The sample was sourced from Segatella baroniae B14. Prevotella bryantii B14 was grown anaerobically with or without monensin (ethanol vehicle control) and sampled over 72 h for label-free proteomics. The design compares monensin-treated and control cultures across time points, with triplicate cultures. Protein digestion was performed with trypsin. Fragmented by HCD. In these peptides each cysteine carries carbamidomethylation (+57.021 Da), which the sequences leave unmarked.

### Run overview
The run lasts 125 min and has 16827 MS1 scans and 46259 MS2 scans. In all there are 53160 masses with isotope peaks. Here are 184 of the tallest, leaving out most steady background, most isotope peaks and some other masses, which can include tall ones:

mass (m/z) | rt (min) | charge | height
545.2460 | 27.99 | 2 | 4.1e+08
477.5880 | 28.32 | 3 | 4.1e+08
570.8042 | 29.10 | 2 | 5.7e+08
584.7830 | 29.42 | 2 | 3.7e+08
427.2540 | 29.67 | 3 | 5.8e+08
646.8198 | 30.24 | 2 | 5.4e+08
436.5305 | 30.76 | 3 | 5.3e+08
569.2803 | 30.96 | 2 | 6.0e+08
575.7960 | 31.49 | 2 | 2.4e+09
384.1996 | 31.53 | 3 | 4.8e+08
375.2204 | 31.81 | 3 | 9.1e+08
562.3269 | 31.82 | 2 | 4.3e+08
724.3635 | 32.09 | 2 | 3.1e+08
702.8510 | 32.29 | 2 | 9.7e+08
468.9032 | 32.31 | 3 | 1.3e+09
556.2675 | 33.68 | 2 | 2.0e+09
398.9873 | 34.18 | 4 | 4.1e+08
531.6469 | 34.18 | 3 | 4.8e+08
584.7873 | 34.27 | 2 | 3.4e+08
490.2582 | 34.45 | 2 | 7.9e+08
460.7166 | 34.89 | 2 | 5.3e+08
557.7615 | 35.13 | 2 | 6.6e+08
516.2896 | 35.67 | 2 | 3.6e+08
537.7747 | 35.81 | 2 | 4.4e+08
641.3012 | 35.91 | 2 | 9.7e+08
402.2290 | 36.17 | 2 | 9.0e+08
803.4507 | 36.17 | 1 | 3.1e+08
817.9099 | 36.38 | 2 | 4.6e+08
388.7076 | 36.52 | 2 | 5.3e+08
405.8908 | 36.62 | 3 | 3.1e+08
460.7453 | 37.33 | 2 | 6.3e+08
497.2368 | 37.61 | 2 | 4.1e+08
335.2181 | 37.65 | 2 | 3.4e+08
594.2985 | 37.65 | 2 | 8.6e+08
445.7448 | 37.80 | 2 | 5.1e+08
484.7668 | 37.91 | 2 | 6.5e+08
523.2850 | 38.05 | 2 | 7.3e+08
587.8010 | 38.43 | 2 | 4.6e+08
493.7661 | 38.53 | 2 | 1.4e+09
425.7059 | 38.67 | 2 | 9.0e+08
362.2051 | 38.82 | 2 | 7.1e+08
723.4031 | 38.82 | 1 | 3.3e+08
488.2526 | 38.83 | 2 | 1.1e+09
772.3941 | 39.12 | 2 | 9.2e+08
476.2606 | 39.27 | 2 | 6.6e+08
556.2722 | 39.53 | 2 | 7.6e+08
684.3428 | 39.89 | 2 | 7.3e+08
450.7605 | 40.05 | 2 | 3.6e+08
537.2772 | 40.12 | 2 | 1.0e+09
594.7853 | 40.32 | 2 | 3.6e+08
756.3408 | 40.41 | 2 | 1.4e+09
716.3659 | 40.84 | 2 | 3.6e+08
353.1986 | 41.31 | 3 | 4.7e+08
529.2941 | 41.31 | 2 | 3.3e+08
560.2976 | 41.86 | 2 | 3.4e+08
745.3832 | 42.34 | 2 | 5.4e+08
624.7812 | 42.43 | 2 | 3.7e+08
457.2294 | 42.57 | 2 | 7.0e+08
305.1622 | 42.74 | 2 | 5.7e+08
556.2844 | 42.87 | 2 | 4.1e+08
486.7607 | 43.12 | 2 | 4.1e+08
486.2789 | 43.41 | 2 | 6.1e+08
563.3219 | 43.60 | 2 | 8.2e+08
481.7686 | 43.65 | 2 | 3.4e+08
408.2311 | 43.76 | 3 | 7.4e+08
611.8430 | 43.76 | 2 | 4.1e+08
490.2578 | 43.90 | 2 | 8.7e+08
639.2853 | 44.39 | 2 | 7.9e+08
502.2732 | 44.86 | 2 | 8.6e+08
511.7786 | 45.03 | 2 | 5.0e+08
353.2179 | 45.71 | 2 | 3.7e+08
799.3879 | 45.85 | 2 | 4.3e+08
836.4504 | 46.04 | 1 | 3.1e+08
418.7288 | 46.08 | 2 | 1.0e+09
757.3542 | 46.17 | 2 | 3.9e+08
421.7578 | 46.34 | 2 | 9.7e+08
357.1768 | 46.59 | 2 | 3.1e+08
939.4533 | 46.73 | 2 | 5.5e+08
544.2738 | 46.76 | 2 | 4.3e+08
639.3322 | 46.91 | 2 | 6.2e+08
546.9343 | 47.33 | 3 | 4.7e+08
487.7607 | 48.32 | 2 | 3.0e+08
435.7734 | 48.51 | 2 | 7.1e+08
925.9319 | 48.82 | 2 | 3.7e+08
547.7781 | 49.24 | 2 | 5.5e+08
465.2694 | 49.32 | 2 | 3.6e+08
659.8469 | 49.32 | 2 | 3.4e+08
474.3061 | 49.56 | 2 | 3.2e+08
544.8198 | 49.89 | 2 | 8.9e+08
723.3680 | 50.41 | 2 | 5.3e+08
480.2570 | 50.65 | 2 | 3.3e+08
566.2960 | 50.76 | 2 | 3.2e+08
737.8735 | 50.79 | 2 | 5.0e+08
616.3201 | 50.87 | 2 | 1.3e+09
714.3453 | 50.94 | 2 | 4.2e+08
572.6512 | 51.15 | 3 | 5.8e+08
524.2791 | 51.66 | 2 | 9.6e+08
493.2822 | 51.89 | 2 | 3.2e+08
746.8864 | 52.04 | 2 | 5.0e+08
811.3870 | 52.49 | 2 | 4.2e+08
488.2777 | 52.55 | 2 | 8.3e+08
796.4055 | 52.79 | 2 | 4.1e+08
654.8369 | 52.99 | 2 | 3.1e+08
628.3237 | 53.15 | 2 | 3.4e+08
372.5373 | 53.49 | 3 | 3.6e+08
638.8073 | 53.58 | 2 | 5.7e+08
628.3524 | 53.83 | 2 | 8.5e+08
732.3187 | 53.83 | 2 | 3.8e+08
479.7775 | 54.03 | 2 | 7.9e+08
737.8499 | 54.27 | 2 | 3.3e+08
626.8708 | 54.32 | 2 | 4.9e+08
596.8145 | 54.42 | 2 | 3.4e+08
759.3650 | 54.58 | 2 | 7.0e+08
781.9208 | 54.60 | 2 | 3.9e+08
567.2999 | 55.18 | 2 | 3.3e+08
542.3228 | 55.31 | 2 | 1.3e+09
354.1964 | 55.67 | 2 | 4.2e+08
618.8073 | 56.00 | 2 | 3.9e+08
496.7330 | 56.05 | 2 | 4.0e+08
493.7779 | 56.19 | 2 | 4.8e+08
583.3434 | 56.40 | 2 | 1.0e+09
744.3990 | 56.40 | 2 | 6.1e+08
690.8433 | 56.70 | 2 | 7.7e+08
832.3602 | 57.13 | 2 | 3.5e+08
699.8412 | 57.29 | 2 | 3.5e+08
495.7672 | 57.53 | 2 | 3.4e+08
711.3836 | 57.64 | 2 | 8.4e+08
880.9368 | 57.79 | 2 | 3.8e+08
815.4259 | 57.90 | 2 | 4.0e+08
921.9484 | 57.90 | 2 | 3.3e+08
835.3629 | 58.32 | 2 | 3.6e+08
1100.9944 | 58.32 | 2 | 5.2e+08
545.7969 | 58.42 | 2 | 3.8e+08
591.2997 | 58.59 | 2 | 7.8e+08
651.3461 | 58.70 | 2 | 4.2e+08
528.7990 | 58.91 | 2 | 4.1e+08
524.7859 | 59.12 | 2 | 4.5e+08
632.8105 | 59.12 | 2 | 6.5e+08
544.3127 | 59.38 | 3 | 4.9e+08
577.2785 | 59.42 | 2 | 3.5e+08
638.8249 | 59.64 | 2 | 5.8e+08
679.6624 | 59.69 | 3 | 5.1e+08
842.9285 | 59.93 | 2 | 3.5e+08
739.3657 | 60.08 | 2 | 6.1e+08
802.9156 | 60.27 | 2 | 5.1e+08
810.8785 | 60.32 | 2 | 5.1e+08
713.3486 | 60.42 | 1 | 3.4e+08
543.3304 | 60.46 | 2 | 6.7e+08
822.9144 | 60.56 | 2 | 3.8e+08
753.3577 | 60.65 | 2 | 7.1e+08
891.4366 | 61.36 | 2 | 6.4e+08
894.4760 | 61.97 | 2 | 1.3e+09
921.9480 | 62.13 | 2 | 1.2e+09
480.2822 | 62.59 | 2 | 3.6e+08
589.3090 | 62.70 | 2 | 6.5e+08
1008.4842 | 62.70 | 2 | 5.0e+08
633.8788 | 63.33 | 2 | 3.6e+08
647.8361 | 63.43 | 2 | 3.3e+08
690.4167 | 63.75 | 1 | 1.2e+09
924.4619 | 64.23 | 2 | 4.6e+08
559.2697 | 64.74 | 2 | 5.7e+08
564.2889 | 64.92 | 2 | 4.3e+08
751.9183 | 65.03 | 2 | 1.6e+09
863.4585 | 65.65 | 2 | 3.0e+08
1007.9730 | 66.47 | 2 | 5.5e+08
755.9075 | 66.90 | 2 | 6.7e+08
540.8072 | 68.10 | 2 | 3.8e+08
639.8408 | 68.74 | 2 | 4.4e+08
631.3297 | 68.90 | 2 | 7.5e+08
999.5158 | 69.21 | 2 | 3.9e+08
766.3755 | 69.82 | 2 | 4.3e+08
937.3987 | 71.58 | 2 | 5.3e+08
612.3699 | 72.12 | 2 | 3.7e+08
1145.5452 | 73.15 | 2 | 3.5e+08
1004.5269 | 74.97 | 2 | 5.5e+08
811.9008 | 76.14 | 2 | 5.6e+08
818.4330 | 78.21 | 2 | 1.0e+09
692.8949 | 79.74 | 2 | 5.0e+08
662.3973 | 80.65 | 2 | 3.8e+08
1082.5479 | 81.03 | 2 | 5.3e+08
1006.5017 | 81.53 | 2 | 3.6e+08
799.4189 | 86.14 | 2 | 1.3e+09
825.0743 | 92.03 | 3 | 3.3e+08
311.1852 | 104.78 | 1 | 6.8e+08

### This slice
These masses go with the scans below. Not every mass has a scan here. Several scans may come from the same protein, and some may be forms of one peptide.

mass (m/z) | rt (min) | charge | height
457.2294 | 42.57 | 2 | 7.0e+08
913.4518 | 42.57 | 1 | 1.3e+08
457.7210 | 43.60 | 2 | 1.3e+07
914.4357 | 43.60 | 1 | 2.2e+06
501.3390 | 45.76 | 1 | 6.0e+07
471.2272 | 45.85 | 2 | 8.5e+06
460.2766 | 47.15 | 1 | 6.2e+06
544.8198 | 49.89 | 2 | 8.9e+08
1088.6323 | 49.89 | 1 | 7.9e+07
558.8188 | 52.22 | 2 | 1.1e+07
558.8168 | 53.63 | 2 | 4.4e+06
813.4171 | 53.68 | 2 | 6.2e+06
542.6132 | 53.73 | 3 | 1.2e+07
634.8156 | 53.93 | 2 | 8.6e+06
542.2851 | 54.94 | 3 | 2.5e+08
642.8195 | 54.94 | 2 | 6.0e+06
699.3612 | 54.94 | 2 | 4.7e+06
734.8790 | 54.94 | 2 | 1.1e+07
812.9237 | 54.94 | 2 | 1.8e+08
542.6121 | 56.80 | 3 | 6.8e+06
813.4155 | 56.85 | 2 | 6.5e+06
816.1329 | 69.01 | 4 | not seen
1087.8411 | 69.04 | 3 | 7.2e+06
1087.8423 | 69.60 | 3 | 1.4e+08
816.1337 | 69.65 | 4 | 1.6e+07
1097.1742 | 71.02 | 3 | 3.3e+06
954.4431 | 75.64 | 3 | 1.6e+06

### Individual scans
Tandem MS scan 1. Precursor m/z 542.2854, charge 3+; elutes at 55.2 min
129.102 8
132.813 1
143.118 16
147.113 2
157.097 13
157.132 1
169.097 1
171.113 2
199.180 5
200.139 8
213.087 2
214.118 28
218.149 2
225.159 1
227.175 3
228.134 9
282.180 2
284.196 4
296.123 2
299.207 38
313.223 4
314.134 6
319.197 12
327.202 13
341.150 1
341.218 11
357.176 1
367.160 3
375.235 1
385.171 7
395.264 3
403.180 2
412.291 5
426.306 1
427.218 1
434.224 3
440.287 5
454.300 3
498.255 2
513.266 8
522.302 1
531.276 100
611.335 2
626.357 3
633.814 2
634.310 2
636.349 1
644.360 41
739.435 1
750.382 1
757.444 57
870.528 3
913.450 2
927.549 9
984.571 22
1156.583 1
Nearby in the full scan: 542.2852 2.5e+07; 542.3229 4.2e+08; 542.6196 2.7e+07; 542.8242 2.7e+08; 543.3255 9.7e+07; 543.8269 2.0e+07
Top candidate: GVALQDKYNNFISR [probable]
Fragment assignments: {"375.24": "y3", "522.30": "y4", "636.35": "y5", "750.38": "y6", "913.45": "y7", "1156.58": "y9", "157.10": "b2", "228.13": "b3", "341.22": "b4", "633.81": "y10-H2O++", "634.31": "y10-NH3++", "129.10": "a2", "200.14": "a3", "313.22": "a4"}
Probable co-eluting peptide: VGGIIIPDTAK (2+), giving y1 147.11, b3 214.12, y2 218.15, y3 319.20, b4 327.20, y4 434.22, b5 440.29, y5 531.28, y6 644.36, y7 757.44, y8 870.53, y9 927.55, y10 984.57

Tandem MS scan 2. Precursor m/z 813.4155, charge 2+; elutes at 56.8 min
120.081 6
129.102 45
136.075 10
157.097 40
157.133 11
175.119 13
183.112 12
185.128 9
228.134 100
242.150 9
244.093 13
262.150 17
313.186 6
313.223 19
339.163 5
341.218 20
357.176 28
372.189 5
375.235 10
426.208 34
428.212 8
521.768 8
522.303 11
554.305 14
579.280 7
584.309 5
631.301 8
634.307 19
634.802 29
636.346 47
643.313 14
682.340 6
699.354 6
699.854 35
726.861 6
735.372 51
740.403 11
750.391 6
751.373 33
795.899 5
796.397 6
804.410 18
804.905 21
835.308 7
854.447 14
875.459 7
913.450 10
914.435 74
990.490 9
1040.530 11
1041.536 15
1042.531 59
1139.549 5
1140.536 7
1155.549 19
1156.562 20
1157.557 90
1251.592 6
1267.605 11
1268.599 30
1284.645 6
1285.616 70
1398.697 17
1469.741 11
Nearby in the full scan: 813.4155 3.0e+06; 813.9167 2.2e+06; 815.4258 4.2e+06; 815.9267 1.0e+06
Relative to scan 1, the neutral mass is about 0.98 Da heavier. The peaks in common include that scan's b2, b3, b4, y3, y4 and y5. Moved by the same mass: scan 1's y6 to 751.37, y7 to 914.44, y9 to 1157.56.
Top candidate: GVALQDKYN(deam)NFISR [secure]
Fragment assignments: {"175.12": "y1", "262.15": "y2", "375.24": "y3", "522.30": "y4", "636.35": "y5", "751.37": "y6", "914.44": "y7", "1042.53": "y8", "521.77": "y8++", "1157.56": "y9", "579.28": "y9++", "1285.62": "y10", "643.31": "y10++", "1398.70": "y11", "699.85": "y11++", "1469.74": "y12", "735.37": "y12++", "157.10": "b2", "228.13": "b3", "341.22": "b4", "584.31": "b6", "875.46": "b8", "990.49": "b9", "1251.59": "b11", "1139.55": "y9-H2O", "1140.54": "y9-NH3", "1267.61": "y10-H2O", "1268.60": "y10-NH3", "634.31": "y10-H2O++", "634.80": "y10-NH3++", "726.86": "y12-NH3++", "129.10": "a2", "313.22": "a4", "804.41": "p-H2O++", "804.91": "p-NH3++", "157.13": "internal AL-CO", "185.13": "internal AL", "242.15": "internal LQ", "244.09": "internal QD", "313.19": "internal ALQ", "357.18": "internal LQD", "372.19": "internal QDK", "428.21": "internal ALQD", "120.08": "imm. F", "136.08": "imm. Y"}

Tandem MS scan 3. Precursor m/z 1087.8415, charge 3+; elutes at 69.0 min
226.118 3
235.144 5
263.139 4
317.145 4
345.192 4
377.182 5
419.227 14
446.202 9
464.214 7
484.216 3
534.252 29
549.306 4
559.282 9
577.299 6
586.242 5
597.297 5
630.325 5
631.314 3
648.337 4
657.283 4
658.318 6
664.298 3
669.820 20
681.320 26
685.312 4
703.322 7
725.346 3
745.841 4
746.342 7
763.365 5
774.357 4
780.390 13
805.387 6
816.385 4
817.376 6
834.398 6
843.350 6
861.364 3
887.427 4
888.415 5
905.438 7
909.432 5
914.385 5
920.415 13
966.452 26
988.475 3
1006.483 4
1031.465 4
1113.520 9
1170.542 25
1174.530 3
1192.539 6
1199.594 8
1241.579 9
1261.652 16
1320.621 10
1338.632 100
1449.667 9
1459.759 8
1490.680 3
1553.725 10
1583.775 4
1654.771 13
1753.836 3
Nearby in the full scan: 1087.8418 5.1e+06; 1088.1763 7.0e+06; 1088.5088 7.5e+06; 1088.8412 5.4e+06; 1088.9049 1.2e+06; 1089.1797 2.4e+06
Top candidate: VYNSIADAATGESGTAVTSQPAGFGEVFDGSQK [secure]
Fragment assignments: {"419.23": "y4", "534.25": "y5", "681.32": "y6", "780.39": "y7", "909.43": "y8", "966.45": "y9", "1113.52": "y10", "1170.54": "y11", "1241.58": "y12", "1338.63": "y13", "669.82": "y13++", "1553.73": "y15", "1654.77": "y16", "1753.84": "y17", "263.14": "b2", "377.18": "b3", "464.21": "b4", "577.30": "b5", "648.34": "b6", "763.37": "b7", "834.40": "b8", "905.44": "b9", "1006.48": "b10", "1192.54": "b12", "664.30": "y6-NH3", "1320.62": "y13-H2O", "1449.67": "y14-NH3", "446.20": "b4-H2O", "559.28": "b5-H2O", "630.33": "b6-H2O", "631.31": "b6-NH3", "746.34": "b7-NH3", "816.39": "b8-H2O", "817.38": "b8-NH3", "887.43": "b9-H2O", "888.42": "b9-NH3", "988.48": "b10-H2O", "1174.53": "b12-H2O", "1490.68": "b16-H2O", "235.14": "a2", "549.31": "a5", "226.12": "internal QP", "317.15": "internal TSQ"}

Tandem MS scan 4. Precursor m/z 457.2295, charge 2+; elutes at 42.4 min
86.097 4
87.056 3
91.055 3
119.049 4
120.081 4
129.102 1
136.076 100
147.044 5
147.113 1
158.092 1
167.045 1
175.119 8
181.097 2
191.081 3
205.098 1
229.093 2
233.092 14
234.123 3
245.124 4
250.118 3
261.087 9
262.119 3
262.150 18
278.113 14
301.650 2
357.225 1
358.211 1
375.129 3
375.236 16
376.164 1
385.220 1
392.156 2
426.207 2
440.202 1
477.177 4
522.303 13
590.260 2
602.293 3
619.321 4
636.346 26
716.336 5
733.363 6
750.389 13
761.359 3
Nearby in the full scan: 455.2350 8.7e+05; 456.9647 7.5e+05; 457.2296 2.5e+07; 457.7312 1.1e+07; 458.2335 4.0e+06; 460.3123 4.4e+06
Compared with scan 1, the neutral mass is about 711.39 Da lighter. The peaks in common include that scan's y3, y4, y5 and y6.
Top candidate: YNNFISR [secure]
Fragment assignments: {"175.12": "y1", "262.15": "y2", "375.24": "y3", "522.30": "y4", "636.35": "y5", "750.39": "y6", "278.11": "b2", "392.16": "b3", "158.09": "y1-NH3", "245.12": "y2-NH3", "357.23": "y3-H2O", "358.21": "y3-NH3", "619.32": "y5-NH3", "733.36": "y6-NH3", "261.09": "b2-NH3", "375.13": "b3-NH3", "250.12": "a2", "229.09": "internal NN", "234.12": "internal NF-CO", "262.12": "internal NF", "376.16": "internal NNF", "86.10": "imm. L/I", "87.06": "imm. N", "120.08": "imm. F", "136.08": "imm. Y"}

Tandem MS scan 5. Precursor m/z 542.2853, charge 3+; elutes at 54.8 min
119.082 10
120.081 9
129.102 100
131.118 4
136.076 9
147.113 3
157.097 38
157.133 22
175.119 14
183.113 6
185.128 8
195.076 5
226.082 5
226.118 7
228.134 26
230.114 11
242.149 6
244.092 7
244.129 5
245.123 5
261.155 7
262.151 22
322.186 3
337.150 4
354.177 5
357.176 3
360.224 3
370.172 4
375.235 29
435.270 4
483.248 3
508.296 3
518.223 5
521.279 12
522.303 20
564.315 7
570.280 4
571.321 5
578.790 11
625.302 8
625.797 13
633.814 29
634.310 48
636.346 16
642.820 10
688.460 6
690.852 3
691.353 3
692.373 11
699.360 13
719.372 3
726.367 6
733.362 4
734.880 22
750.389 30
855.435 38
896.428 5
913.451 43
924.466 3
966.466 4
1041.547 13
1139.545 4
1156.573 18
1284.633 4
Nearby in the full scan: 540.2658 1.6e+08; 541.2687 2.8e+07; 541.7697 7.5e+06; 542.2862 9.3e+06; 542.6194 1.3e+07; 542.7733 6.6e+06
The same precursor as scan 1 and at about the same time. Shared peaks include scan 1's b2, b3, y3, y4, y5, y6, y7 and y9.
Top candidate: GVALQDKYNNFISR [secure]
Fragment assignments: {"175.12": "y1", "262.15": "y2", "375.24": "y3", "522.30": "y4", "636.35": "y5", "750.39": "y6", "913.45": "y7", "1041.55": "y8", "521.28": "y8++", "1156.57": "y9", "578.79": "y9++", "1284.63": "y10", "642.82": "y10++", "699.36": "y11++", "734.88": "y12++", "157.10": "b2", "228.13": "b3", "245.12": "y2-NH3", "733.36": "y6-NH3", "896.43": "y7-NH3", "1139.55": "y9-NH3", "570.28": "y9-NH3++", "633.81": "y10-H2O++", "634.31": "y10-NH3++", "690.85": "y11-NH3++", "726.37": "y12-NH3++", "129.10": "a2", "157.13": "internal AL-CO", "185.13": "internal AL", "242.15": "internal LQ", "244.09": "internal QD", "244.13": "internal DK", "357.18": "internal LQD", "120.08": "imm. F", "136.08": "imm. Y", "691.35": "y11-NH3++ isotope"}

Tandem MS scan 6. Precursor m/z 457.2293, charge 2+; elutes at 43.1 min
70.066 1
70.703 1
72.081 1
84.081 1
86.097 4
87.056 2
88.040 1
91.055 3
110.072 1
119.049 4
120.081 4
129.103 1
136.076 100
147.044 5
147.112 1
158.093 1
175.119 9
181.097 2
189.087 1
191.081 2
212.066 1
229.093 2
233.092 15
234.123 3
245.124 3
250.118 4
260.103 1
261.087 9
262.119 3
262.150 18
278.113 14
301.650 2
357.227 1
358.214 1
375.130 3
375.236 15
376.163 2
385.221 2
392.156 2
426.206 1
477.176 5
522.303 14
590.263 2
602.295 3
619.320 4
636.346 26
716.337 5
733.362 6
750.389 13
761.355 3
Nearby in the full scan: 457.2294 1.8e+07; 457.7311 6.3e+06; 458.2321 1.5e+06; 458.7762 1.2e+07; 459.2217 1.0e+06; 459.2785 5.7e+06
Same precursor as scan 4. Recurring here: that scan's b2, b3, y1, y2, y3, y4, y5 and y6.
Top candidate: YNNFISR [secure]
Fragment assignments: {"175.12": "y1", "262.15": "y2", "375.24": "y3", "522.30": "y4", "636.35": "y5", "750.39": "y6", "278.11": "b2", "392.16": "b3", "158.09": "y1-NH3", "245.12": "y2-NH3", "357.23": "y3-H2O", "619.32": "y5-NH3", "733.36": "y6-NH3", "260.10": "b2-H2O", "261.09": "b2-NH3", "375.13": "b3-NH3", "250.12": "a2", "229.09": "internal NN", "234.12": "internal NF-CO", "262.12": "internal NF", "376.16": "internal NNF", "86.10": "imm. L/I", "87.06": "imm. N", "120.08": "imm. F", "136.08": "imm. Y"}

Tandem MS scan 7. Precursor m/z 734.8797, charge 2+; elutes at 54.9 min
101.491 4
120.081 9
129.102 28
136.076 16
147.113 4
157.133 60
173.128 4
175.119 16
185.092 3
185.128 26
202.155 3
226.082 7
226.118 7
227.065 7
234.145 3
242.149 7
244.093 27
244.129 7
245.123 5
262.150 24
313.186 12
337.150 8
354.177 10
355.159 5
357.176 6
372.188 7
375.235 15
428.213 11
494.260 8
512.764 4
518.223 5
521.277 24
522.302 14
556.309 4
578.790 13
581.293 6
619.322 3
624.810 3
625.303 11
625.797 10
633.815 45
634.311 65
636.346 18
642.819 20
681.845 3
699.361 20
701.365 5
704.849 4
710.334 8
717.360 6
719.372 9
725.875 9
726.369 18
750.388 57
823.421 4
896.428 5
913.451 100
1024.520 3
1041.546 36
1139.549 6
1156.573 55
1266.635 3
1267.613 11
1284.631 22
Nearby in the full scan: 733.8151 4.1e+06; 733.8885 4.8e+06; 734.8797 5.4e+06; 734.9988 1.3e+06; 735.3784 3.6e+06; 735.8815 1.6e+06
Compared with scan 5, this peptide measures about 156.09 Da lighter. The two peak together, so the shorter may have broken off the longer in the ion source. Shared peaks include that scan's y7, y8, y8++, y9, y9++, y10, y10++ and y11++.
Top candidate: ALQDKYNNFISR [secure]
Fragment assignments: {"175.12": "y1", "262.15": "y2", "375.24": "y3", "522.30": "y4", "636.35": "y5", "750.39": "y6", "913.45": "y7", "1041.55": "y8", "521.28": "y8++", "1156.57": "y9", "578.79": "y9++", "1284.63": "y10", "642.82": "y10++", "699.36": "y11++", "185.13": "b2", "313.19": "b3", "428.21": "b4", "556.31": "b5", "719.37": "b6", "245.12": "y2-NH3", "619.32": "y5-NH3", "896.43": "y7-NH3", "1024.52": "y8-NH3", "512.76": "y8-NH3++", "1139.55": "y9-NH3", "1267.61": "y10-NH3", "633.82": "y10-H2O++", "634.31": "y10-NH3++", "701.37": "b6-H2O", "157.13": "a2", "725.88": "p-H2O++", "726.37": "p-NH3++", "242.15": "internal LQ", "244.09": "internal QD", "244.13": "internal DK", "357.18": "internal LQD", "372.19": "internal QDK", "120.08": "imm. F", "136.08": "imm. Y"}

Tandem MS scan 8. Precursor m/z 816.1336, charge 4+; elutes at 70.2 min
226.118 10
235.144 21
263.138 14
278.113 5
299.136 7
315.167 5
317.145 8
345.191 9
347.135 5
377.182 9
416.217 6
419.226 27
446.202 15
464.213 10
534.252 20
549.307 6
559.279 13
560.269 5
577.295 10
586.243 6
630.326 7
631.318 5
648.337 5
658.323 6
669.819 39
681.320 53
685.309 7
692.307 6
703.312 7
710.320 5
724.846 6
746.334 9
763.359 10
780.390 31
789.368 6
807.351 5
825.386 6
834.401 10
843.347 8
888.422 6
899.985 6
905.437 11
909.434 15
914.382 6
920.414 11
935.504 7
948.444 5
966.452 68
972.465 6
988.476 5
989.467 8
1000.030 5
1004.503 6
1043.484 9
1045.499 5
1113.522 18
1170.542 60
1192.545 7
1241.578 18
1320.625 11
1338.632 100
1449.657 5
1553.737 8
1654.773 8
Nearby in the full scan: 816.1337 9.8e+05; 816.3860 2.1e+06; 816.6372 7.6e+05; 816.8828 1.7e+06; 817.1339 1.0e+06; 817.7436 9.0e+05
Same neutral mass as scan 3, at another charge. Shared peaks include that scan's y9, y10, y11, y12, y13, y13++, y15 and y16.
Top candidate: VYNSIADAATGESGTAVTSQPAGFGEVFDGSQK [secure]
Fragment assignments: {"419.23": "y4", "534.25": "y5", "681.32": "y6", "780.39": "y7", "909.43": "y8", "966.45": "y9", "1113.52": "y10", "1170.54": "y11", "1241.58": "y12", "1338.63": "y13", "669.82": "y13++", "1553.74": "y15", "1654.77": "y16", "263.14": "b2", "377.18": "b3", "464.21": "b4", "577.30": "b5", "648.34": "b6", "763.36": "b7", "834.40": "b8", "905.44": "b9", "1192.55": "b12", "948.44": "y9-H2O", "1320.63": "y13-H2O", "1449.66": "y14-NH3", "724.85": "y14-H2O++", "446.20": "b4-H2O", "560.27": "b5-NH3", "630.33": "b6-H2O", "746.33": "b7-NH3", "988.48": "b10-H2O", "989.47": "b10-NH3", "1045.50": "b11-H2O", "235.14": "a2", "549.31": "a5", "226.12": "internal QP", "278.11": "internal YN", "299.14": "internal TSQ-H2O", "315.17": "internal NSI", "317.15": "internal TSQ", "416.22": "internal VTSQ"}

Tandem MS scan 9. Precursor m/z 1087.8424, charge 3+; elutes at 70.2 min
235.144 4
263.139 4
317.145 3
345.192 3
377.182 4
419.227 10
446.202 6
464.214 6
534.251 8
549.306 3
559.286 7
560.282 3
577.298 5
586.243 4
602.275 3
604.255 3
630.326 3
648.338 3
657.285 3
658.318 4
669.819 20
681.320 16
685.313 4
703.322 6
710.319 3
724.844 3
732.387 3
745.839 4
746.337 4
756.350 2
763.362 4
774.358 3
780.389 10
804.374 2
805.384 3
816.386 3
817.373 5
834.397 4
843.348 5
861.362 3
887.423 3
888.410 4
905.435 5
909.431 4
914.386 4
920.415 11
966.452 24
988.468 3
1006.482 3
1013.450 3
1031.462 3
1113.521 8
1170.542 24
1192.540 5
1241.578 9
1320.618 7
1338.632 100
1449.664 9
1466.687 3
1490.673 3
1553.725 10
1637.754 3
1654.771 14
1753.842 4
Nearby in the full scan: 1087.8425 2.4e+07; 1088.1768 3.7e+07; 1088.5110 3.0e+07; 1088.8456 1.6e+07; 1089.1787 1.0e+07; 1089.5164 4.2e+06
The same neutral mass as scan 8, in a different charge state and at about the same time. Recurring here: scan 8's y9, y10, y11, y12, y13, y13++, y15 and y16.
Top candidate: VYNSIADAATGESGTAVTSQPAGFGEVFDGSQK [secure]
Fragment assignments: {"419.23": "y4", "534.25": "y5", "681.32": "y6", "780.39": "y7", "909.43": "y8", "966.45": "y9", "1113.52": "y10", "1170.54": "y11", "1241.58": "y12", "1338.63": "y13", "669.82": "y13++", "1466.69": "y14", "1553.73": "y15", "1654.77": "y16", "1753.84": "y17", "263.14": "b2", "377.18": "b3", "464.21": "b4", "577.30": "b5", "648.34": "b6", "763.36": "b7", "834.40": "b8", "905.44": "b9", "1006.48": "b10", "1192.54": "b12", "1320.62": "y13-H2O", "1449.66": "y14-NH3", "724.84": "y14-H2O++", "1637.75": "y16-NH3", "446.20": "b4-H2O", "559.29": "b5-H2O", "630.33": "b6-H2O", "746.34": "b7-NH3", "816.39": "b8-H2O", "817.37": "b8-NH3", "887.42": "b9-H2O", "888.41": "b9-NH3", "988.47": "b10-H2O", "1490.67": "b16-H2O", "235.14": "a2", "549.31": "a5", "317.15": "internal TSQ"}

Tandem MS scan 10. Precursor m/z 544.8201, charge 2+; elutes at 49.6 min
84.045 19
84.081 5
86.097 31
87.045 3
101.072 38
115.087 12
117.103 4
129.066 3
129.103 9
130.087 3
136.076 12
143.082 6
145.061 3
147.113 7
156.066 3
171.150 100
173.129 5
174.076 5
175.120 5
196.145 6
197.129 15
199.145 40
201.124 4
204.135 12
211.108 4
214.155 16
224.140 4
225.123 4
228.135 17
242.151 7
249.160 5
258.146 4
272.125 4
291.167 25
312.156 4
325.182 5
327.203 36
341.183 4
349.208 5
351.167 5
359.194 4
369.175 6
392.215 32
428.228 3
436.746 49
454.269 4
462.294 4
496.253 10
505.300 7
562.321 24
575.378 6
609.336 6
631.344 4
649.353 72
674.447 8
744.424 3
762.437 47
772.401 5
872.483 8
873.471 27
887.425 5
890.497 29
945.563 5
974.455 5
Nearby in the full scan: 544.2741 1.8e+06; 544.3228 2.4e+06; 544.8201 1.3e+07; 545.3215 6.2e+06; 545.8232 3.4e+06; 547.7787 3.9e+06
Top candidate: VVQISGLTSGK [secure]
Fragment assignments: {"147.11": "y1", "204.14": "y2", "291.17": "y3", "392.22": "y4", "505.30": "y5", "562.32": "y6", "649.35": "y7", "325.18": "y7++", "762.44": "y8", "890.50": "y9", "199.15": "b2", "327.20": "b3", "129.10": "y1-H2O", "130.09": "y1-NH3", "631.34": "y7-H2O", "744.42": "y8-H2O", "872.48": "y9-H2O", "873.47": "y9-NH3", "436.75": "y9-H2O++", "171.15": "a2", "145.06": "internal SG", "214.16": "internal QI-CO", "228.14": "internal VQ", "242.15": "internal QI", "258.15": "internal ISG", "359.19": "internal SGLT", "84.05": "imm. Q-NH3", "84.08": "imm. K-NH3", "86.10": "imm. L/I", "101.07": "imm. Q"}
Probable co-eluting peptide: LSDYIAYSR (2+), giving y1 175.12, b2 201.12, y4 496.25, y5 609.34, y6 772.40, y7 887.43, y8 974.46

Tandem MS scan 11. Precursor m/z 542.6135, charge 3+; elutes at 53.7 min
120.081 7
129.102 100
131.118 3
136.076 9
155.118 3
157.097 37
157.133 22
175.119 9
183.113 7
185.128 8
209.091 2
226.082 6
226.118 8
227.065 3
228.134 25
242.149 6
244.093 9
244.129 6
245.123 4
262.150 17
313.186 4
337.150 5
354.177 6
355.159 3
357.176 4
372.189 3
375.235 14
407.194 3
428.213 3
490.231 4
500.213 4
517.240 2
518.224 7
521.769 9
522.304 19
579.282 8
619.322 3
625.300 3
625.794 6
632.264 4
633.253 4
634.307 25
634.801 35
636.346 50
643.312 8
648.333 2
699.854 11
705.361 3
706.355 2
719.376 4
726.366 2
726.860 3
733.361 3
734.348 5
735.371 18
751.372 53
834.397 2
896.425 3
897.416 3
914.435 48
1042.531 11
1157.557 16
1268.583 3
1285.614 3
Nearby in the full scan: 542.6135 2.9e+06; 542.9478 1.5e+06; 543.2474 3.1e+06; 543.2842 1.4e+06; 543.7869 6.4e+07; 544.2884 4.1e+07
Same neutral mass as scan 2, at another charge, but 3 min earlier. Recurring here: scan 2's y8, y8++, y9, y9++, y10, y10++, y11++ and y12++.
Top candidate: GVALQDKYN(deam)NFISR [secure]
Fragment assignments: {"175.12": "y1", "262.15": "y2", "375.24": "y3", "522.30": "y4", "636.35": "y5", "751.37": "y6", "914.44": "y7", "1042.53": "y8", "521.77": "y8++", "1157.56": "y9", "579.28": "y9++", "1285.61": "y10", "643.31": "y10++", "699.85": "y11++", "735.37": "y12++", "157.10": "b2", "228.13": "b3", "726.37": "b13++", "245.12": "y2-NH3", "619.32": "y5-NH3", "733.36": "y6-H2O", "734.35": "y6-NH3", "896.43": "y7-H2O", "897.42": "y7-NH3", "1268.58": "y10-NH3", "634.31": "y10-H2O++", "634.80": "y10-NH3++", "726.86": "y12-NH3++", "129.10": "a2", "157.13": "internal AL-CO", "185.13": "internal AL", "242.15": "internal LQ", "244.09": "internal QD", "244.13": "internal DK", "313.19": "internal ALQ", "357.18": "internal LQD", "372.19": "internal QDK", "407.19": "internal DKY", "428.21": "internal ALQD", "490.23": "internal N(deam)NFI", "120.08": "imm. F", "136.08": "imm. Y"}

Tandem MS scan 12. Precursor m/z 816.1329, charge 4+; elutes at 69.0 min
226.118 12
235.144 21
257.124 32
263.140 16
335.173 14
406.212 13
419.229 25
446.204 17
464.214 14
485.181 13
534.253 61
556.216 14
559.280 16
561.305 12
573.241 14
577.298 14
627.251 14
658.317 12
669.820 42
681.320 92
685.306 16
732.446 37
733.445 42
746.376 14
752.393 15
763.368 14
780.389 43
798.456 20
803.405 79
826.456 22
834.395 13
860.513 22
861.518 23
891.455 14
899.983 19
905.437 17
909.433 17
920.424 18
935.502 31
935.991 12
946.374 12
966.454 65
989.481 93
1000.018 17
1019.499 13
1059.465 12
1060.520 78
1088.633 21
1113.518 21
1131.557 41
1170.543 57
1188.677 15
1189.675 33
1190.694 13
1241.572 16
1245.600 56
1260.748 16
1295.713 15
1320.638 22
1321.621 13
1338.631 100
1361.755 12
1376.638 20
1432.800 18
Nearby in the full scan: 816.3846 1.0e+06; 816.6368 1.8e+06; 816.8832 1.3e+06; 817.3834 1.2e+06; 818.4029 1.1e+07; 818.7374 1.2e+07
Same neutral mass as scan 3, in a different charge state and at about the same time. The peaks in common include scan 3's y7, y8, y9, y10, y11, y12, y13 and y13++.
Top candidate: VYNSIADAATGESGTAVTSQPAGFGEVFDGSQK [secure]
Fragment assignments: {"419.23": "y4", "534.25": "y5", "681.32": "y6", "780.39": "y7", "909.43": "y8", "966.45": "y9", "1113.52": "y10", "1170.54": "y11", "1241.57": "y12", "1338.63": "y13", "669.82": "y13++", "263.14": "b2", "464.21": "b4", "577.30": "b5", "763.37": "b7", "834.40": "b8", "905.44": "b9", "446.20": "b4-H2O", "235.14": "a2", "226.12": "internal QP"}
Probable co-eluting peptide: ANAMNAAWGGQWDLK (2+), giving b3 257.12, y4 561.31, b6 573.24, y7 803.41, y8 989.48, y9 1060.52, y10 1131.56, y11 1245.60, y12 1376.64

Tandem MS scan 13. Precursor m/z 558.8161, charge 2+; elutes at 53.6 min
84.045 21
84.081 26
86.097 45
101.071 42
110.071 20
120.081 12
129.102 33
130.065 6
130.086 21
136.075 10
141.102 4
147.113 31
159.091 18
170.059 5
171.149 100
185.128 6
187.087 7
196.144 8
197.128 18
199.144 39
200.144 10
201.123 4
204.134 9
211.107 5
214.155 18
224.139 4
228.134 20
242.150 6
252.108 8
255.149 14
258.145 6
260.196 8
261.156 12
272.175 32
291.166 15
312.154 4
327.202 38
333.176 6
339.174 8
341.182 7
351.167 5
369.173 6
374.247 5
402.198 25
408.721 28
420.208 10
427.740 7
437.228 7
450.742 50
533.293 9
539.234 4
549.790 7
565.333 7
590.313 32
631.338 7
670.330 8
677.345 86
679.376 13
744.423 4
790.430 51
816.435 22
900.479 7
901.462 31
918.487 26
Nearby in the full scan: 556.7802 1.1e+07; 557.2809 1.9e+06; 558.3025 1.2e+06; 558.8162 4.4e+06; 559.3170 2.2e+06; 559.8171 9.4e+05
Compared with scan 10, the neutral mass is about 27.99 Da heavier. The peaks in common include that scan's b2, b3, y1, y2 and y3. Shifted by that mass, divided by the ion's charge: scan 10's y4 to 420.21, y5 to 533.29, y6 to 590.31, y7 to 677.35, y7++ to 339.17.
Top candidate: VVQISGLT(fo)SGK [probable]; VVQISGLTS(fo)GK [outside chance]
Same sequence; the site is what is uncertain.
Fragment assignments for the first candidate: {"147.11": "y1", "204.13": "y2", "291.17": "y3", "420.21": "y4", "533.29": "y5", "590.31": "y6", "677.35": "y7", "339.17": "y7++", "790.43": "y8", "918.49": "y9", "199.14": "b2", "327.20": "b3", "129.10": "y1-H2O", "130.09": "y1-NH3", "402.20": "y4-H2O", "258.15": "y5-H2O++", "900.48": "y9-H2O", "901.46": "y9-NH3", "450.74": "y9-H2O++", "171.15": "a2", "201.12": "internal IS", "214.16": "internal QI-CO", "228.13": "internal VQ", "242.15": "internal QI", "84.05": "imm. Q-NH3", "84.08": "imm. K-NH3", "86.10": "imm. L/I", "101.07": "imm. Q"}

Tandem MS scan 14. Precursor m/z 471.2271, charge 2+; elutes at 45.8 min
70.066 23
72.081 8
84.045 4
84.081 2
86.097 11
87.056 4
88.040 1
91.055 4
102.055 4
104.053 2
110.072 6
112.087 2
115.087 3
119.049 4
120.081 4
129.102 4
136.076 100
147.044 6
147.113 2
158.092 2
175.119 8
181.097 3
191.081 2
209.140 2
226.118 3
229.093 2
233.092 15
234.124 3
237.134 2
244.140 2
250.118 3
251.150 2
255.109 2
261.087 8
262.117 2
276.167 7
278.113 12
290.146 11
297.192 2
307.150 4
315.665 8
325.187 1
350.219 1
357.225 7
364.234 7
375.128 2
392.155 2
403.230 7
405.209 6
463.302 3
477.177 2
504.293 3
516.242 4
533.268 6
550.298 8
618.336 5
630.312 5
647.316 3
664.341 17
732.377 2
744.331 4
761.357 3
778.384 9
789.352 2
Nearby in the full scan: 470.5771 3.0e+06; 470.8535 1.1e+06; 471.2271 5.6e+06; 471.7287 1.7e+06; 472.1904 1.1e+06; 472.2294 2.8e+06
Relative to scan 4, this peptide measures about 28.00 Da heavier. The peaks in common include that scan's b2, b3 and y1. Shifted by that mass: that scan's y2 to 290.15, y3 to 403.23, y4 to 550.30, y5 to 664.34, y6 to 778.38.
Top candidate: YNNFIS(fo)R [probable]
Fragment assignments: {"175.12": "y1", "290.15": "y2", "403.23": "y3", "550.30": "y4", "664.34": "y5", "778.38": "y6", "278.11": "b2", "392.16": "b3", "158.09": "y1-NH3", "533.27": "y4-NH3", "647.32": "y5-NH3", "761.36": "y6-NH3", "261.09": "b2-NH3", "375.13": "b3-NH3", "250.12": "a2", "229.09": "internal NN", "234.12": "internal NF-CO", "262.12": "internal NF", "86.10": "imm. L/I", "87.06": "imm. N", "112.09": "imm. R-NH3", "120.08": "imm. F", "136.08": "imm. Y"}

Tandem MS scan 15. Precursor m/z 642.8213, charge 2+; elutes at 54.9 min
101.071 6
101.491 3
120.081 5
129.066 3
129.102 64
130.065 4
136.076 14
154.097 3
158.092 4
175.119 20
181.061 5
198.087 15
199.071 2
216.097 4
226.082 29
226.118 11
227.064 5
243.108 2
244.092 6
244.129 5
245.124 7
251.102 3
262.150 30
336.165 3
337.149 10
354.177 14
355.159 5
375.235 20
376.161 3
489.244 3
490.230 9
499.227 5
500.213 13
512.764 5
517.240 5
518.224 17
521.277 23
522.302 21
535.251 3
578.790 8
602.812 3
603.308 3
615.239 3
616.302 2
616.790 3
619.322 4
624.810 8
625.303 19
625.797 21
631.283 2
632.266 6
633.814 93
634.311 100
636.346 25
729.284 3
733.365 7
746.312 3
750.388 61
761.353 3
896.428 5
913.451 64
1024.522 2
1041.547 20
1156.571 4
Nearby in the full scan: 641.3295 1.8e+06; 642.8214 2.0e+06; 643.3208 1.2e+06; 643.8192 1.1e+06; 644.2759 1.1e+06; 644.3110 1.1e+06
Relative to scan 7, this peptide measures about 184.12 Da lighter. The two peak together, so the shorter may have broken off the longer in the ion source. The peaks in common include that scan's y4, y5, y6, y7, y8, y8++, y9 and y9++. Shifted by that mass: scan 7's b4 to 244.09 (b2 here), b6 to 535.25 (b4 here).
Top candidate: QDKYNNFISR [secure]
Fragment assignments: {"175.12": "y1", "262.15": "y2", "375.24": "y3", "522.30": "y4", "636.35": "y5", "750.39": "y6", "913.45": "y7", "1041.55": "y8", "521.28": "y8++", "1156.57": "y9", "578.79": "y9++", "244.09": "b2", "535.25": "b4", "158.09": "y1-NH3", "245.12": "y2-NH3", "619.32": "y5-NH3", "733.37": "y6-NH3", "896.43": "y7-NH3", "1024.52": "y8-NH3", "512.76": "y8-NH3++", "226.08": "b2-H2O", "227.06": "b2-NH3", "354.18": "b3-H2O", "355.16": "b3-NH3", "517.24": "b4-H2O", "518.22": "b4-NH3", "631.28": "b5-H2O", "632.27": "b5-NH3", "746.31": "b6-NH3", "101.07": "a1", "216.10": "a2", "633.81": "p-H2O++", "634.31": "p-NH3++", "244.13": "internal DK", "376.16": "internal NNF", "489.24": "internal NNFI", "120.08": "imm. F", "136.08": "imm. Y"}

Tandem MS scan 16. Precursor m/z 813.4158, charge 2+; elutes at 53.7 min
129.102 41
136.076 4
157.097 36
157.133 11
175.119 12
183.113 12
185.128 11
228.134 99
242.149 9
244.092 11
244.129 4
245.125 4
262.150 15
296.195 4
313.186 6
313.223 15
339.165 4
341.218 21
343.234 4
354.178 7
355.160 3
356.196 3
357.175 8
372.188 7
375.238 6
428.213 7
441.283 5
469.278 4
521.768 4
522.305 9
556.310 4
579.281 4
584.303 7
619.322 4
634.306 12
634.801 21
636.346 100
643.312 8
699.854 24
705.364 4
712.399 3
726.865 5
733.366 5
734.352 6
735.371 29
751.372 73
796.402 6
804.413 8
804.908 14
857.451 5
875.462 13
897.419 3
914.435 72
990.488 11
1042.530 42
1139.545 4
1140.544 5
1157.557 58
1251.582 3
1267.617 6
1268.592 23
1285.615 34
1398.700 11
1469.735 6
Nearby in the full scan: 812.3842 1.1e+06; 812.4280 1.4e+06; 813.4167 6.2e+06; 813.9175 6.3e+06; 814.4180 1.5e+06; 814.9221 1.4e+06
Same precursor as scan 2, but 3 min earlier. Recurring here: scan 2's y9, y9++, y10, y10++, y11, y11++, y12 and y12++.
Top candidate: GVALQDKYN(deam)NFISR [secure]
Fragment assignments: {"175.12": "y1", "262.15": "y2", "375.24": "y3", "522.31": "y4", "636.35": "y5", "751.37": "y6", "914.44": "y7", "1042.53": "y8", "521.77": "y8++", "1157.56": "y9", "579.28": "y9++", "1285.62": "y10", "643.31": "y10++", "1398.70": "y11", "699.85": "y11++", "1469.74": "y12", "735.37": "y12++", "157.10": "b2", "228.13": "b3", "341.22": "b4", "469.28": "b5", "584.30": "b6", "712.40": "b7", "875.46": "b8", "990.49": "b9", "245.13": "y2-NH3", "619.32": "y5-NH3", "733.37": "y6-H2O", "734.35": "y6-NH3", "1139.55": "y9-H2O", "1268.59": "y10-NH3", "634.31": "y10-H2O++", "634.80": "y10-NH3++", "726.87": "y12-NH3++", "857.45": "b8-H2O", "129.10": "a2", "313.22": "a4", "441.28": "a5", "556.31": "a6", "804.41": "p-H2O++", "804.91": "p-NH3++", "157.13": "internal AL-CO", "185.13": "internal AL", "242.15": "internal LQ", "244.09": "internal QD", "244.13": "internal DK", "313.19": "internal ALQ", "357.18": "internal LQD", "372.19": "internal QDK", "428.21": "internal ALQD", "136.08": "imm. Y", "1140.54": "y9-H2O isotope"}

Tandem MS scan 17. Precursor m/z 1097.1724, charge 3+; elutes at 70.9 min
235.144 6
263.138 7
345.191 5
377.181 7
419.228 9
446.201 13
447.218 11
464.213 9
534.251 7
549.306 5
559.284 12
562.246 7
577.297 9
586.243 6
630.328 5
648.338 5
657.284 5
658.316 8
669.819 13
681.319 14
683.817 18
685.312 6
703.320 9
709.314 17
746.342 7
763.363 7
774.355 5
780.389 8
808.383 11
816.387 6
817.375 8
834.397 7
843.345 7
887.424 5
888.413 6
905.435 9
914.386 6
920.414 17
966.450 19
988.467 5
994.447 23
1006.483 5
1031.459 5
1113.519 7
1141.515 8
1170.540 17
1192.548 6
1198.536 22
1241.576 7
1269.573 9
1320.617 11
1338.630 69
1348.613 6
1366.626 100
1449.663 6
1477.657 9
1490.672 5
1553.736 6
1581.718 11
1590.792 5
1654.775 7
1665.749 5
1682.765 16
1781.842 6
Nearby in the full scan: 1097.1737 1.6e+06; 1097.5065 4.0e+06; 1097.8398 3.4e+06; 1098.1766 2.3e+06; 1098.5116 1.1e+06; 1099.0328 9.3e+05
Compared with scan 9, the neutral mass is about 27.99 Da heavier. Shared peaks include that scan's b4, b5, b6, b7, b8, b9, b10 and b12. Shifted by that mass: scan 9's y4 to 447.22, y5 to 562.25, y6 to 709.31, y7 to 808.38, y9 to 994.45.
Top candidate: VYNSIADAATGESGTAVTSQPAGFGEVFDGS(fo)QK [favoured]; VYNSIADAATGESGTAVTS(fo)QPAGFGEVFDGSQK [outside chance]
Same sequence; the site is what is uncertain.
Fragment assignments for the first candidate: {"447.22": "y4", "562.25": "y5", "709.31": "y6", "808.38": "y7", "994.45": "y9", "1141.52": "y10", "1198.54": "y11", "1269.57": "y12", "1366.63": "y13", "683.82": "y13++", "1581.72": "y15", "1682.77": "y16", "1781.84": "y17", "263.14": "b2", "377.18": "b3", "464.21": "b4", "577.30": "b5", "648.34": "b6", "763.36": "b7", "834.40": "b8", "905.44": "b9", "1006.48": "b10", "1192.55": "b12", "1348.61": "y13-H2O", "1477.66": "y14-NH3", "1665.75": "y16-NH3", "446.20": "b4-H2O", "559.28": "b5-H2O", "630.33": "b6-H2O", "816.39": "b8-H2O", "817.38": "b8-NH3", "887.42": "b9-H2O", "888.41": "b9-NH3", "988.47": "b10-H2O", "1490.67": "b16-H2O", "235.14": "a2", "549.31": "a5"}

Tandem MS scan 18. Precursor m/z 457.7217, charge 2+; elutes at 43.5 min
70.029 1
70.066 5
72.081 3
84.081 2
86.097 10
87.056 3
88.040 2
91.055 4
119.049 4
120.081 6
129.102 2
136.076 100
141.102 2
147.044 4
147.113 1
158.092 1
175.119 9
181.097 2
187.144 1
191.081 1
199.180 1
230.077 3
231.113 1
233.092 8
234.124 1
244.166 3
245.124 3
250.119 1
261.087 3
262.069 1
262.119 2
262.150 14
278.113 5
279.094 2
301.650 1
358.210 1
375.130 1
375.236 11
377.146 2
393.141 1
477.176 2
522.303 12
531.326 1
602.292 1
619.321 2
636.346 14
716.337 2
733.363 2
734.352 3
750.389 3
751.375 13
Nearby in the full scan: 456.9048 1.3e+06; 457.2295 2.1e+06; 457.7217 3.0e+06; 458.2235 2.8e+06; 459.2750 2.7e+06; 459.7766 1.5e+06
Against scan 4, this peptide measures about 0.98 Da heavier. Recurring here: scan 4's y1, y2, y3, y4 and y5. Moved by the same mass: scan 4's b2 to 279.09, b3 to 393.14, y6 to 751.38.
Top candidate: YN(deam)NFISR [secure]
Fragment assignments: {"175.12": "y1", "262.15": "y2", "375.24": "y3", "522.30": "y4", "636.35": "y5", "751.38": "y6", "279.09": "b2", "393.14": "b3", "158.09": "y1-NH3", "245.12": "y2-NH3", "358.21": "y3-NH3", "619.32": "y5-NH3", "733.36": "y6-H2O", "734.35": "y6-NH3", "261.09": "b2-H2O", "262.07": "b2-NH3", "375.13": "b3-H2O", "230.08": "internal N(deam)N", "234.12": "internal NF-CO", "262.12": "internal NF", "377.15": "internal N(deam)NF", "86.10": "imm. L/I", "87.06": "imm. N", "120.08": "imm. F", "136.08": "imm. Y"}

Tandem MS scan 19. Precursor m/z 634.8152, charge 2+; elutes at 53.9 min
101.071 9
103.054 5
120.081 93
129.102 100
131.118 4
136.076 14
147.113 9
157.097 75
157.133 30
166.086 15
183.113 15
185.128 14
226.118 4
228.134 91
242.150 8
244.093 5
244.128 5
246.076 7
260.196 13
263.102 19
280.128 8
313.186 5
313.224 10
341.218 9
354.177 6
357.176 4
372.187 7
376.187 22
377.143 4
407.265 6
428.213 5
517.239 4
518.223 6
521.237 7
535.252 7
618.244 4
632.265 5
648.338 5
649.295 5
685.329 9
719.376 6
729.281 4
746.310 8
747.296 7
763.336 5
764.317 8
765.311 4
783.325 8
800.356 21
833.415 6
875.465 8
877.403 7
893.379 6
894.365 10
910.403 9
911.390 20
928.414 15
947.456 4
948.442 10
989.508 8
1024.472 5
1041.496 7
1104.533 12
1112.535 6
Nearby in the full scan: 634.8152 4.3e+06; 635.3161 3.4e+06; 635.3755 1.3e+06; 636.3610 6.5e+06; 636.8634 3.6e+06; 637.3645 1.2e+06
Against scan 5, this peptide measures about 356.22 Da lighter. Recurring here: scan 5's b2 and b3. Moved by the same mass: scan 5's y4 to 166.09 (y1 here), y5 to 280.13 (y2 here), y8 to 685.33 (y5 here), y9 to 800.36 (y6 here), y10 to 928.41 (y7 here).
Top candidate: GVALQDKYNNF [secure]
Fragment assignments: {"166.09": "y1", "280.13": "y2", "685.33": "y5", "800.36": "y6", "928.41": "y7", "1041.50": "y8", "1112.54": "y9", "157.10": "b2", "228.13": "b3", "341.22": "b4", "875.47": "b8", "989.51": "b9", "263.10": "y2-NH3", "377.14": "y3-NH3", "783.33": "y6-NH3", "910.40": "y7-H2O", "911.39": "y7-NH3", "1024.47": "y8-NH3", "129.10": "a2", "313.22": "a4", "157.13": "internal AL-CO", "185.13": "internal AL", "242.15": "internal LQ", "244.09": "internal QD", "244.13": "internal DK", "313.19": "internal ALQ", "357.18": "internal LQD", "372.19": "internal QDK", "428.21": "internal ALQD", "521.24": "internal DKYN", "535.25": "internal QDKY", "101.07": "imm. Q", "120.08": "imm. F", "136.08": "imm. Y"}

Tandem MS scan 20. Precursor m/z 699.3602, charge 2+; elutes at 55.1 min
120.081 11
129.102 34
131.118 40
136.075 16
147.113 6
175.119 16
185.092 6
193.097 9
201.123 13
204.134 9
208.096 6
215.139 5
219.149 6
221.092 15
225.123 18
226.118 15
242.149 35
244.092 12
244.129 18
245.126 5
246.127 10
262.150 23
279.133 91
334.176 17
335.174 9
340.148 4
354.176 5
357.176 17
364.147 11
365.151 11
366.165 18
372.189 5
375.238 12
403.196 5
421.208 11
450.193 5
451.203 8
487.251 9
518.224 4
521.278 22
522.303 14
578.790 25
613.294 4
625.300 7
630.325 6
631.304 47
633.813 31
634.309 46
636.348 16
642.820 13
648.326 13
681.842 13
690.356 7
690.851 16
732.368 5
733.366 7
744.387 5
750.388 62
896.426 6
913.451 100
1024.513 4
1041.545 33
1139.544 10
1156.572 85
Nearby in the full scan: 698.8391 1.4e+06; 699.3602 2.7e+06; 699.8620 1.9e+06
Compared with scan 7, the neutral mass is about 71.04 Da lighter. The two peak together, so the shorter may have broken off the longer in the ion source. Recurring here: that scan's y5, y6, y7, y8, y8++, y9, y9++ and y10++. Moved by the same mass: that scan's b3 to 242.15 (b2 here), b4 to 357.18 (b3 here).
Top candidate: LQDKYNNFISR [secure]
Fragment assignments: {"175.12": "y1", "262.15": "y2", "375.24": "y3", "522.30": "y4", "636.35": "y5", "750.39": "y6", "913.45": "y7", "1041.55": "y8", "521.28": "y8++", "1156.57": "y9", "578.79": "y9++", "642.82": "y10++", "242.15": "b2", "357.18": "b3", "245.13": "y2-NH3", "733.37": "y6-NH3", "896.43": "y7-NH3", "1024.51": "y8-NH3", "1139.54": "y9-NH3", "633.81": "y10-H2O++", "634.31": "y10-NH3++", "225.12": "b2-NH3", "340.15": "b3-NH3", "630.33": "b5-H2O", "631.30": "b5-NH3", "690.36": "p-H2O++", "690.85": "p-NH3++", "201.12": "internal IS", "244.09": "internal QD", "244.13": "internal DK", "372.19": "internal QDK", "120.08": "imm. F", "136.08": "imm. Y"}

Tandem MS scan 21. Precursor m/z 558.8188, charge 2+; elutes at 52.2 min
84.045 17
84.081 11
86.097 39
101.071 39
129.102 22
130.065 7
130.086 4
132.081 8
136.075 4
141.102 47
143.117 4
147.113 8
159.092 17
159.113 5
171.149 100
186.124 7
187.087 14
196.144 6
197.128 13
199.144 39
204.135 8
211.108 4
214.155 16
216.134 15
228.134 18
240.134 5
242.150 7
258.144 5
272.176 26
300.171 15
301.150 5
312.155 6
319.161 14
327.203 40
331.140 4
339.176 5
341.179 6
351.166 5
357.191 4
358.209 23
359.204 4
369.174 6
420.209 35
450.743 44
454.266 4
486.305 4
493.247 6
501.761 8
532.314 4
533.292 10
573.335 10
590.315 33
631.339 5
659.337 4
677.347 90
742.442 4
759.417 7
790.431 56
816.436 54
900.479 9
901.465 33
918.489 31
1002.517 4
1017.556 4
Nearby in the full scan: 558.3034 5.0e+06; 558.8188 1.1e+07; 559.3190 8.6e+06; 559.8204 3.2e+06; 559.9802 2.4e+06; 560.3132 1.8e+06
The same precursor as scan 13. A modification may sit on another residue here, which would move the fragments between the two sites. Shared peaks include that scan's y2, y4, y5, y6, y7, y7++, y8 and y9.
Top candidate: VVQISGLTS(fo)GK [probable]
Fragment assignments: {"147.11": "y1", "204.14": "y2", "319.16": "y3", "420.21": "y4", "533.29": "y5", "590.32": "y6", "677.35": "y7", "339.18": "y7++", "790.43": "y8", "918.49": "y9", "1017.56": "y10", "199.14": "b2", "327.20": "b3", "129.10": "y1-H2O", "130.09": "y1-NH3", "186.12": "y2-H2O", "301.15": "y3-H2O", "258.14": "y5-H2O++", "659.34": "y7-H2O", "900.48": "y9-H2O", "901.47": "y9-NH3", "450.74": "y9-H2O++", "171.15": "a2", "214.16": "internal QI-CO", "228.13": "internal VQ", "242.15": "internal QI", "84.05": "imm. Q-NH3", "84.08": "imm. K-NH3", "86.10": "imm. L/I", "101.07": "imm. Q"}

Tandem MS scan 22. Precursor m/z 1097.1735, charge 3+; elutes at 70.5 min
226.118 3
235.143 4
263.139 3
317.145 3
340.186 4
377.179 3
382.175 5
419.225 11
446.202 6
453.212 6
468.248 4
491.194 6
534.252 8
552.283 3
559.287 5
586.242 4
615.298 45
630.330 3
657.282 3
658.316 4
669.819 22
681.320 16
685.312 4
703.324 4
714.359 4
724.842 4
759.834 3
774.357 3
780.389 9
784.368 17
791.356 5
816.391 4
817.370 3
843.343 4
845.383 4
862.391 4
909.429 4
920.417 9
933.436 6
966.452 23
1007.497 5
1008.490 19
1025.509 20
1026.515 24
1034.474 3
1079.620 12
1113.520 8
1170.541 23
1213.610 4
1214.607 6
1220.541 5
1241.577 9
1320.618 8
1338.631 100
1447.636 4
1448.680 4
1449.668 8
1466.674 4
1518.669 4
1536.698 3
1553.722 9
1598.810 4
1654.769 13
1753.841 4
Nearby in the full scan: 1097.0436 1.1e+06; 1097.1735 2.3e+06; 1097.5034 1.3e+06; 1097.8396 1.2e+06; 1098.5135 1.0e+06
Top candidate: not identified

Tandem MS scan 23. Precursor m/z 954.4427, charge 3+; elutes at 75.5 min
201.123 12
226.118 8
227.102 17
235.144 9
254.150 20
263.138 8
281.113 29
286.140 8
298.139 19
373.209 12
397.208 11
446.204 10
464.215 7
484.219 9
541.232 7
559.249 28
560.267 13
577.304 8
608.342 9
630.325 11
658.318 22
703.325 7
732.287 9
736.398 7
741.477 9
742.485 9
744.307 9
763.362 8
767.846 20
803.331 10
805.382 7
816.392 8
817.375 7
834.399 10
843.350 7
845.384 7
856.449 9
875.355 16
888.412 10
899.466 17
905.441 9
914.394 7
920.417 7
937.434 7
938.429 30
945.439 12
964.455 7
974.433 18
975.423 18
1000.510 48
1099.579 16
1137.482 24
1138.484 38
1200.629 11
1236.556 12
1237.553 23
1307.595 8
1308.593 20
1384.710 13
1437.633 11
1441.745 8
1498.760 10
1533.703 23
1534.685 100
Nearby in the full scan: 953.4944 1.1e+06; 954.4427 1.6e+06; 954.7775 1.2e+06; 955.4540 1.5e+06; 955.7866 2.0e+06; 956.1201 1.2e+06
Against scan 12, the neutral mass is about 400.20 Da lighter. The peaks in common include scan 12's b2, b4, b5, b7, b8 and b9. Shifted by that mass: that scan's y13 to 938.43 (y9 here).
Top candidate: VYNSIADAATGESGTAVTSQPAGFGEVFD [probable]
Fragment assignments: {"281.11": "y2", "938.43": "y9", "263.14": "b2", "464.22": "b4", "577.30": "b5", "763.36": "b7", "834.40": "b8", "905.44": "b9", "1437.63": "b15", "920.42": "y9-H2O", "1236.56": "y12-H2O", "1237.55": "y12-NH3", "446.20": "b4-H2O", "560.27": "b5-NH3", "630.33": "b6-H2O", "816.39": "b8-H2O", "817.38": "b8-NH3", "888.41": "b9-NH3", "235.14": "a2", "226.12": "internal PAG", "286.14": "internal GEV", "373.21": "internal TAVT", "559.25": "internal PAGFGE"}

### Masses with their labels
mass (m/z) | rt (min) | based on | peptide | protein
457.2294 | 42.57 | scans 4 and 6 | YNNFISR | Putative lipoprotein (D8DWD4)
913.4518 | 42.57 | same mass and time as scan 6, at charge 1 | YNNFISR | Putative lipoprotein (D8DWD4)
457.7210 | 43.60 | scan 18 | YN(deam)NFISR | Putative lipoprotein (D8DWD4)
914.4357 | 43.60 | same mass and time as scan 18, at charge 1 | YN(deam)NFISR | Putative lipoprotein (D8DWD4)
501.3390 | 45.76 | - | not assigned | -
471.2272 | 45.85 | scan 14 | YNNFIS(fo)R | Putative lipoprotein (D8DWD4)
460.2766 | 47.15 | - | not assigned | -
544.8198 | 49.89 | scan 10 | VVQISGLTSGK | Putative lipoprotein (D8DWD4)
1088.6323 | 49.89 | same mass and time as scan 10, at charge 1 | VVQISGLTSGK | Putative lipoprotein (D8DWD4)
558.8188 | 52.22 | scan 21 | VVQISGLTS(fo)GK | Putative lipoprotein (D8DWD4)
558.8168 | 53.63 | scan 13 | VVQISGLT(fo)SGK (site uncertain) | Putative lipoprotein (D8DWD4)
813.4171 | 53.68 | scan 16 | GVALQDKYN(deam)NFISR | Putative lipoprotein (D8DWD4)
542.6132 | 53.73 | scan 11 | GVALQDKYN(deam)NFISR | Putative lipoprotein (D8DWD4)
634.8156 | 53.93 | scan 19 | GVALQDKYNNF | Putative lipoprotein (D8DWD4)
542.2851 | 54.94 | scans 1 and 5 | GVALQDKYNNFISR | Putative lipoprotein (D8DWD4)
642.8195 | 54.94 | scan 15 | QDKYNNFISR | Putative lipoprotein (D8DWD4)
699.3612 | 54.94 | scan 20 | LQDKYNNFISR | Putative lipoprotein (D8DWD4)
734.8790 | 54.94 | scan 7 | ALQDKYNNFISR | Putative lipoprotein (D8DWD4)
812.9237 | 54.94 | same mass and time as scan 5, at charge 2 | GVALQDKYNNFISR | Putative lipoprotein (D8DWD4)
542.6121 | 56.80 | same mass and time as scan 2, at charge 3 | GVALQDKYN(deam)NFISR | Putative lipoprotein (D8DWD4)
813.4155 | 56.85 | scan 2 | GVALQDKYN(deam)NFISR | Putative lipoprotein (D8DWD4)
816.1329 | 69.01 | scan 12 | VYNSIADAATGESGTAVTSQPAGFGEVFDGSQK | Putative lipoprotein (D8DWD4)
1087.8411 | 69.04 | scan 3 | VYNSIADAATGESGTAVTSQPAGFGEVFDGSQK | Putative lipoprotein (D8DWD4)
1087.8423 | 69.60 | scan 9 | VYNSIADAATGESGTAVTSQPAGFGEVFDGSQK | Putative lipoprotein (D8DWD4)
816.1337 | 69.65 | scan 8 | VYNSIADAATGESGTAVTSQPAGFGEVFDGSQK | Putative lipoprotein (D8DWD4)
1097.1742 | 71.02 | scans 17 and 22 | VYNSIADAATGESGTAVTSQPAGFGEVFDGS(fo)QK (uncertain) | Putative lipoprotein (D8DWD4), if the peptide is right
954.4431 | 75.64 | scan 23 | VYNSIADAATGESGTAVTSQPAGFGEVFD | Putative lipoprotein (D8DWD4)

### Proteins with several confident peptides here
- Scans 1, 2, 3, 4, 5, 6, 7, 8, 9, 10, 11, 12, 13, 14, 15, 16, 18, 19, 20, 21 and 23: 9 peptides of Putative lipoprotein (PBR_1964, D8DWD4, Segatella baroniae). These scans cover residues 489-502 and 569-612 of its 637 residues. Scan 17 may belong here too.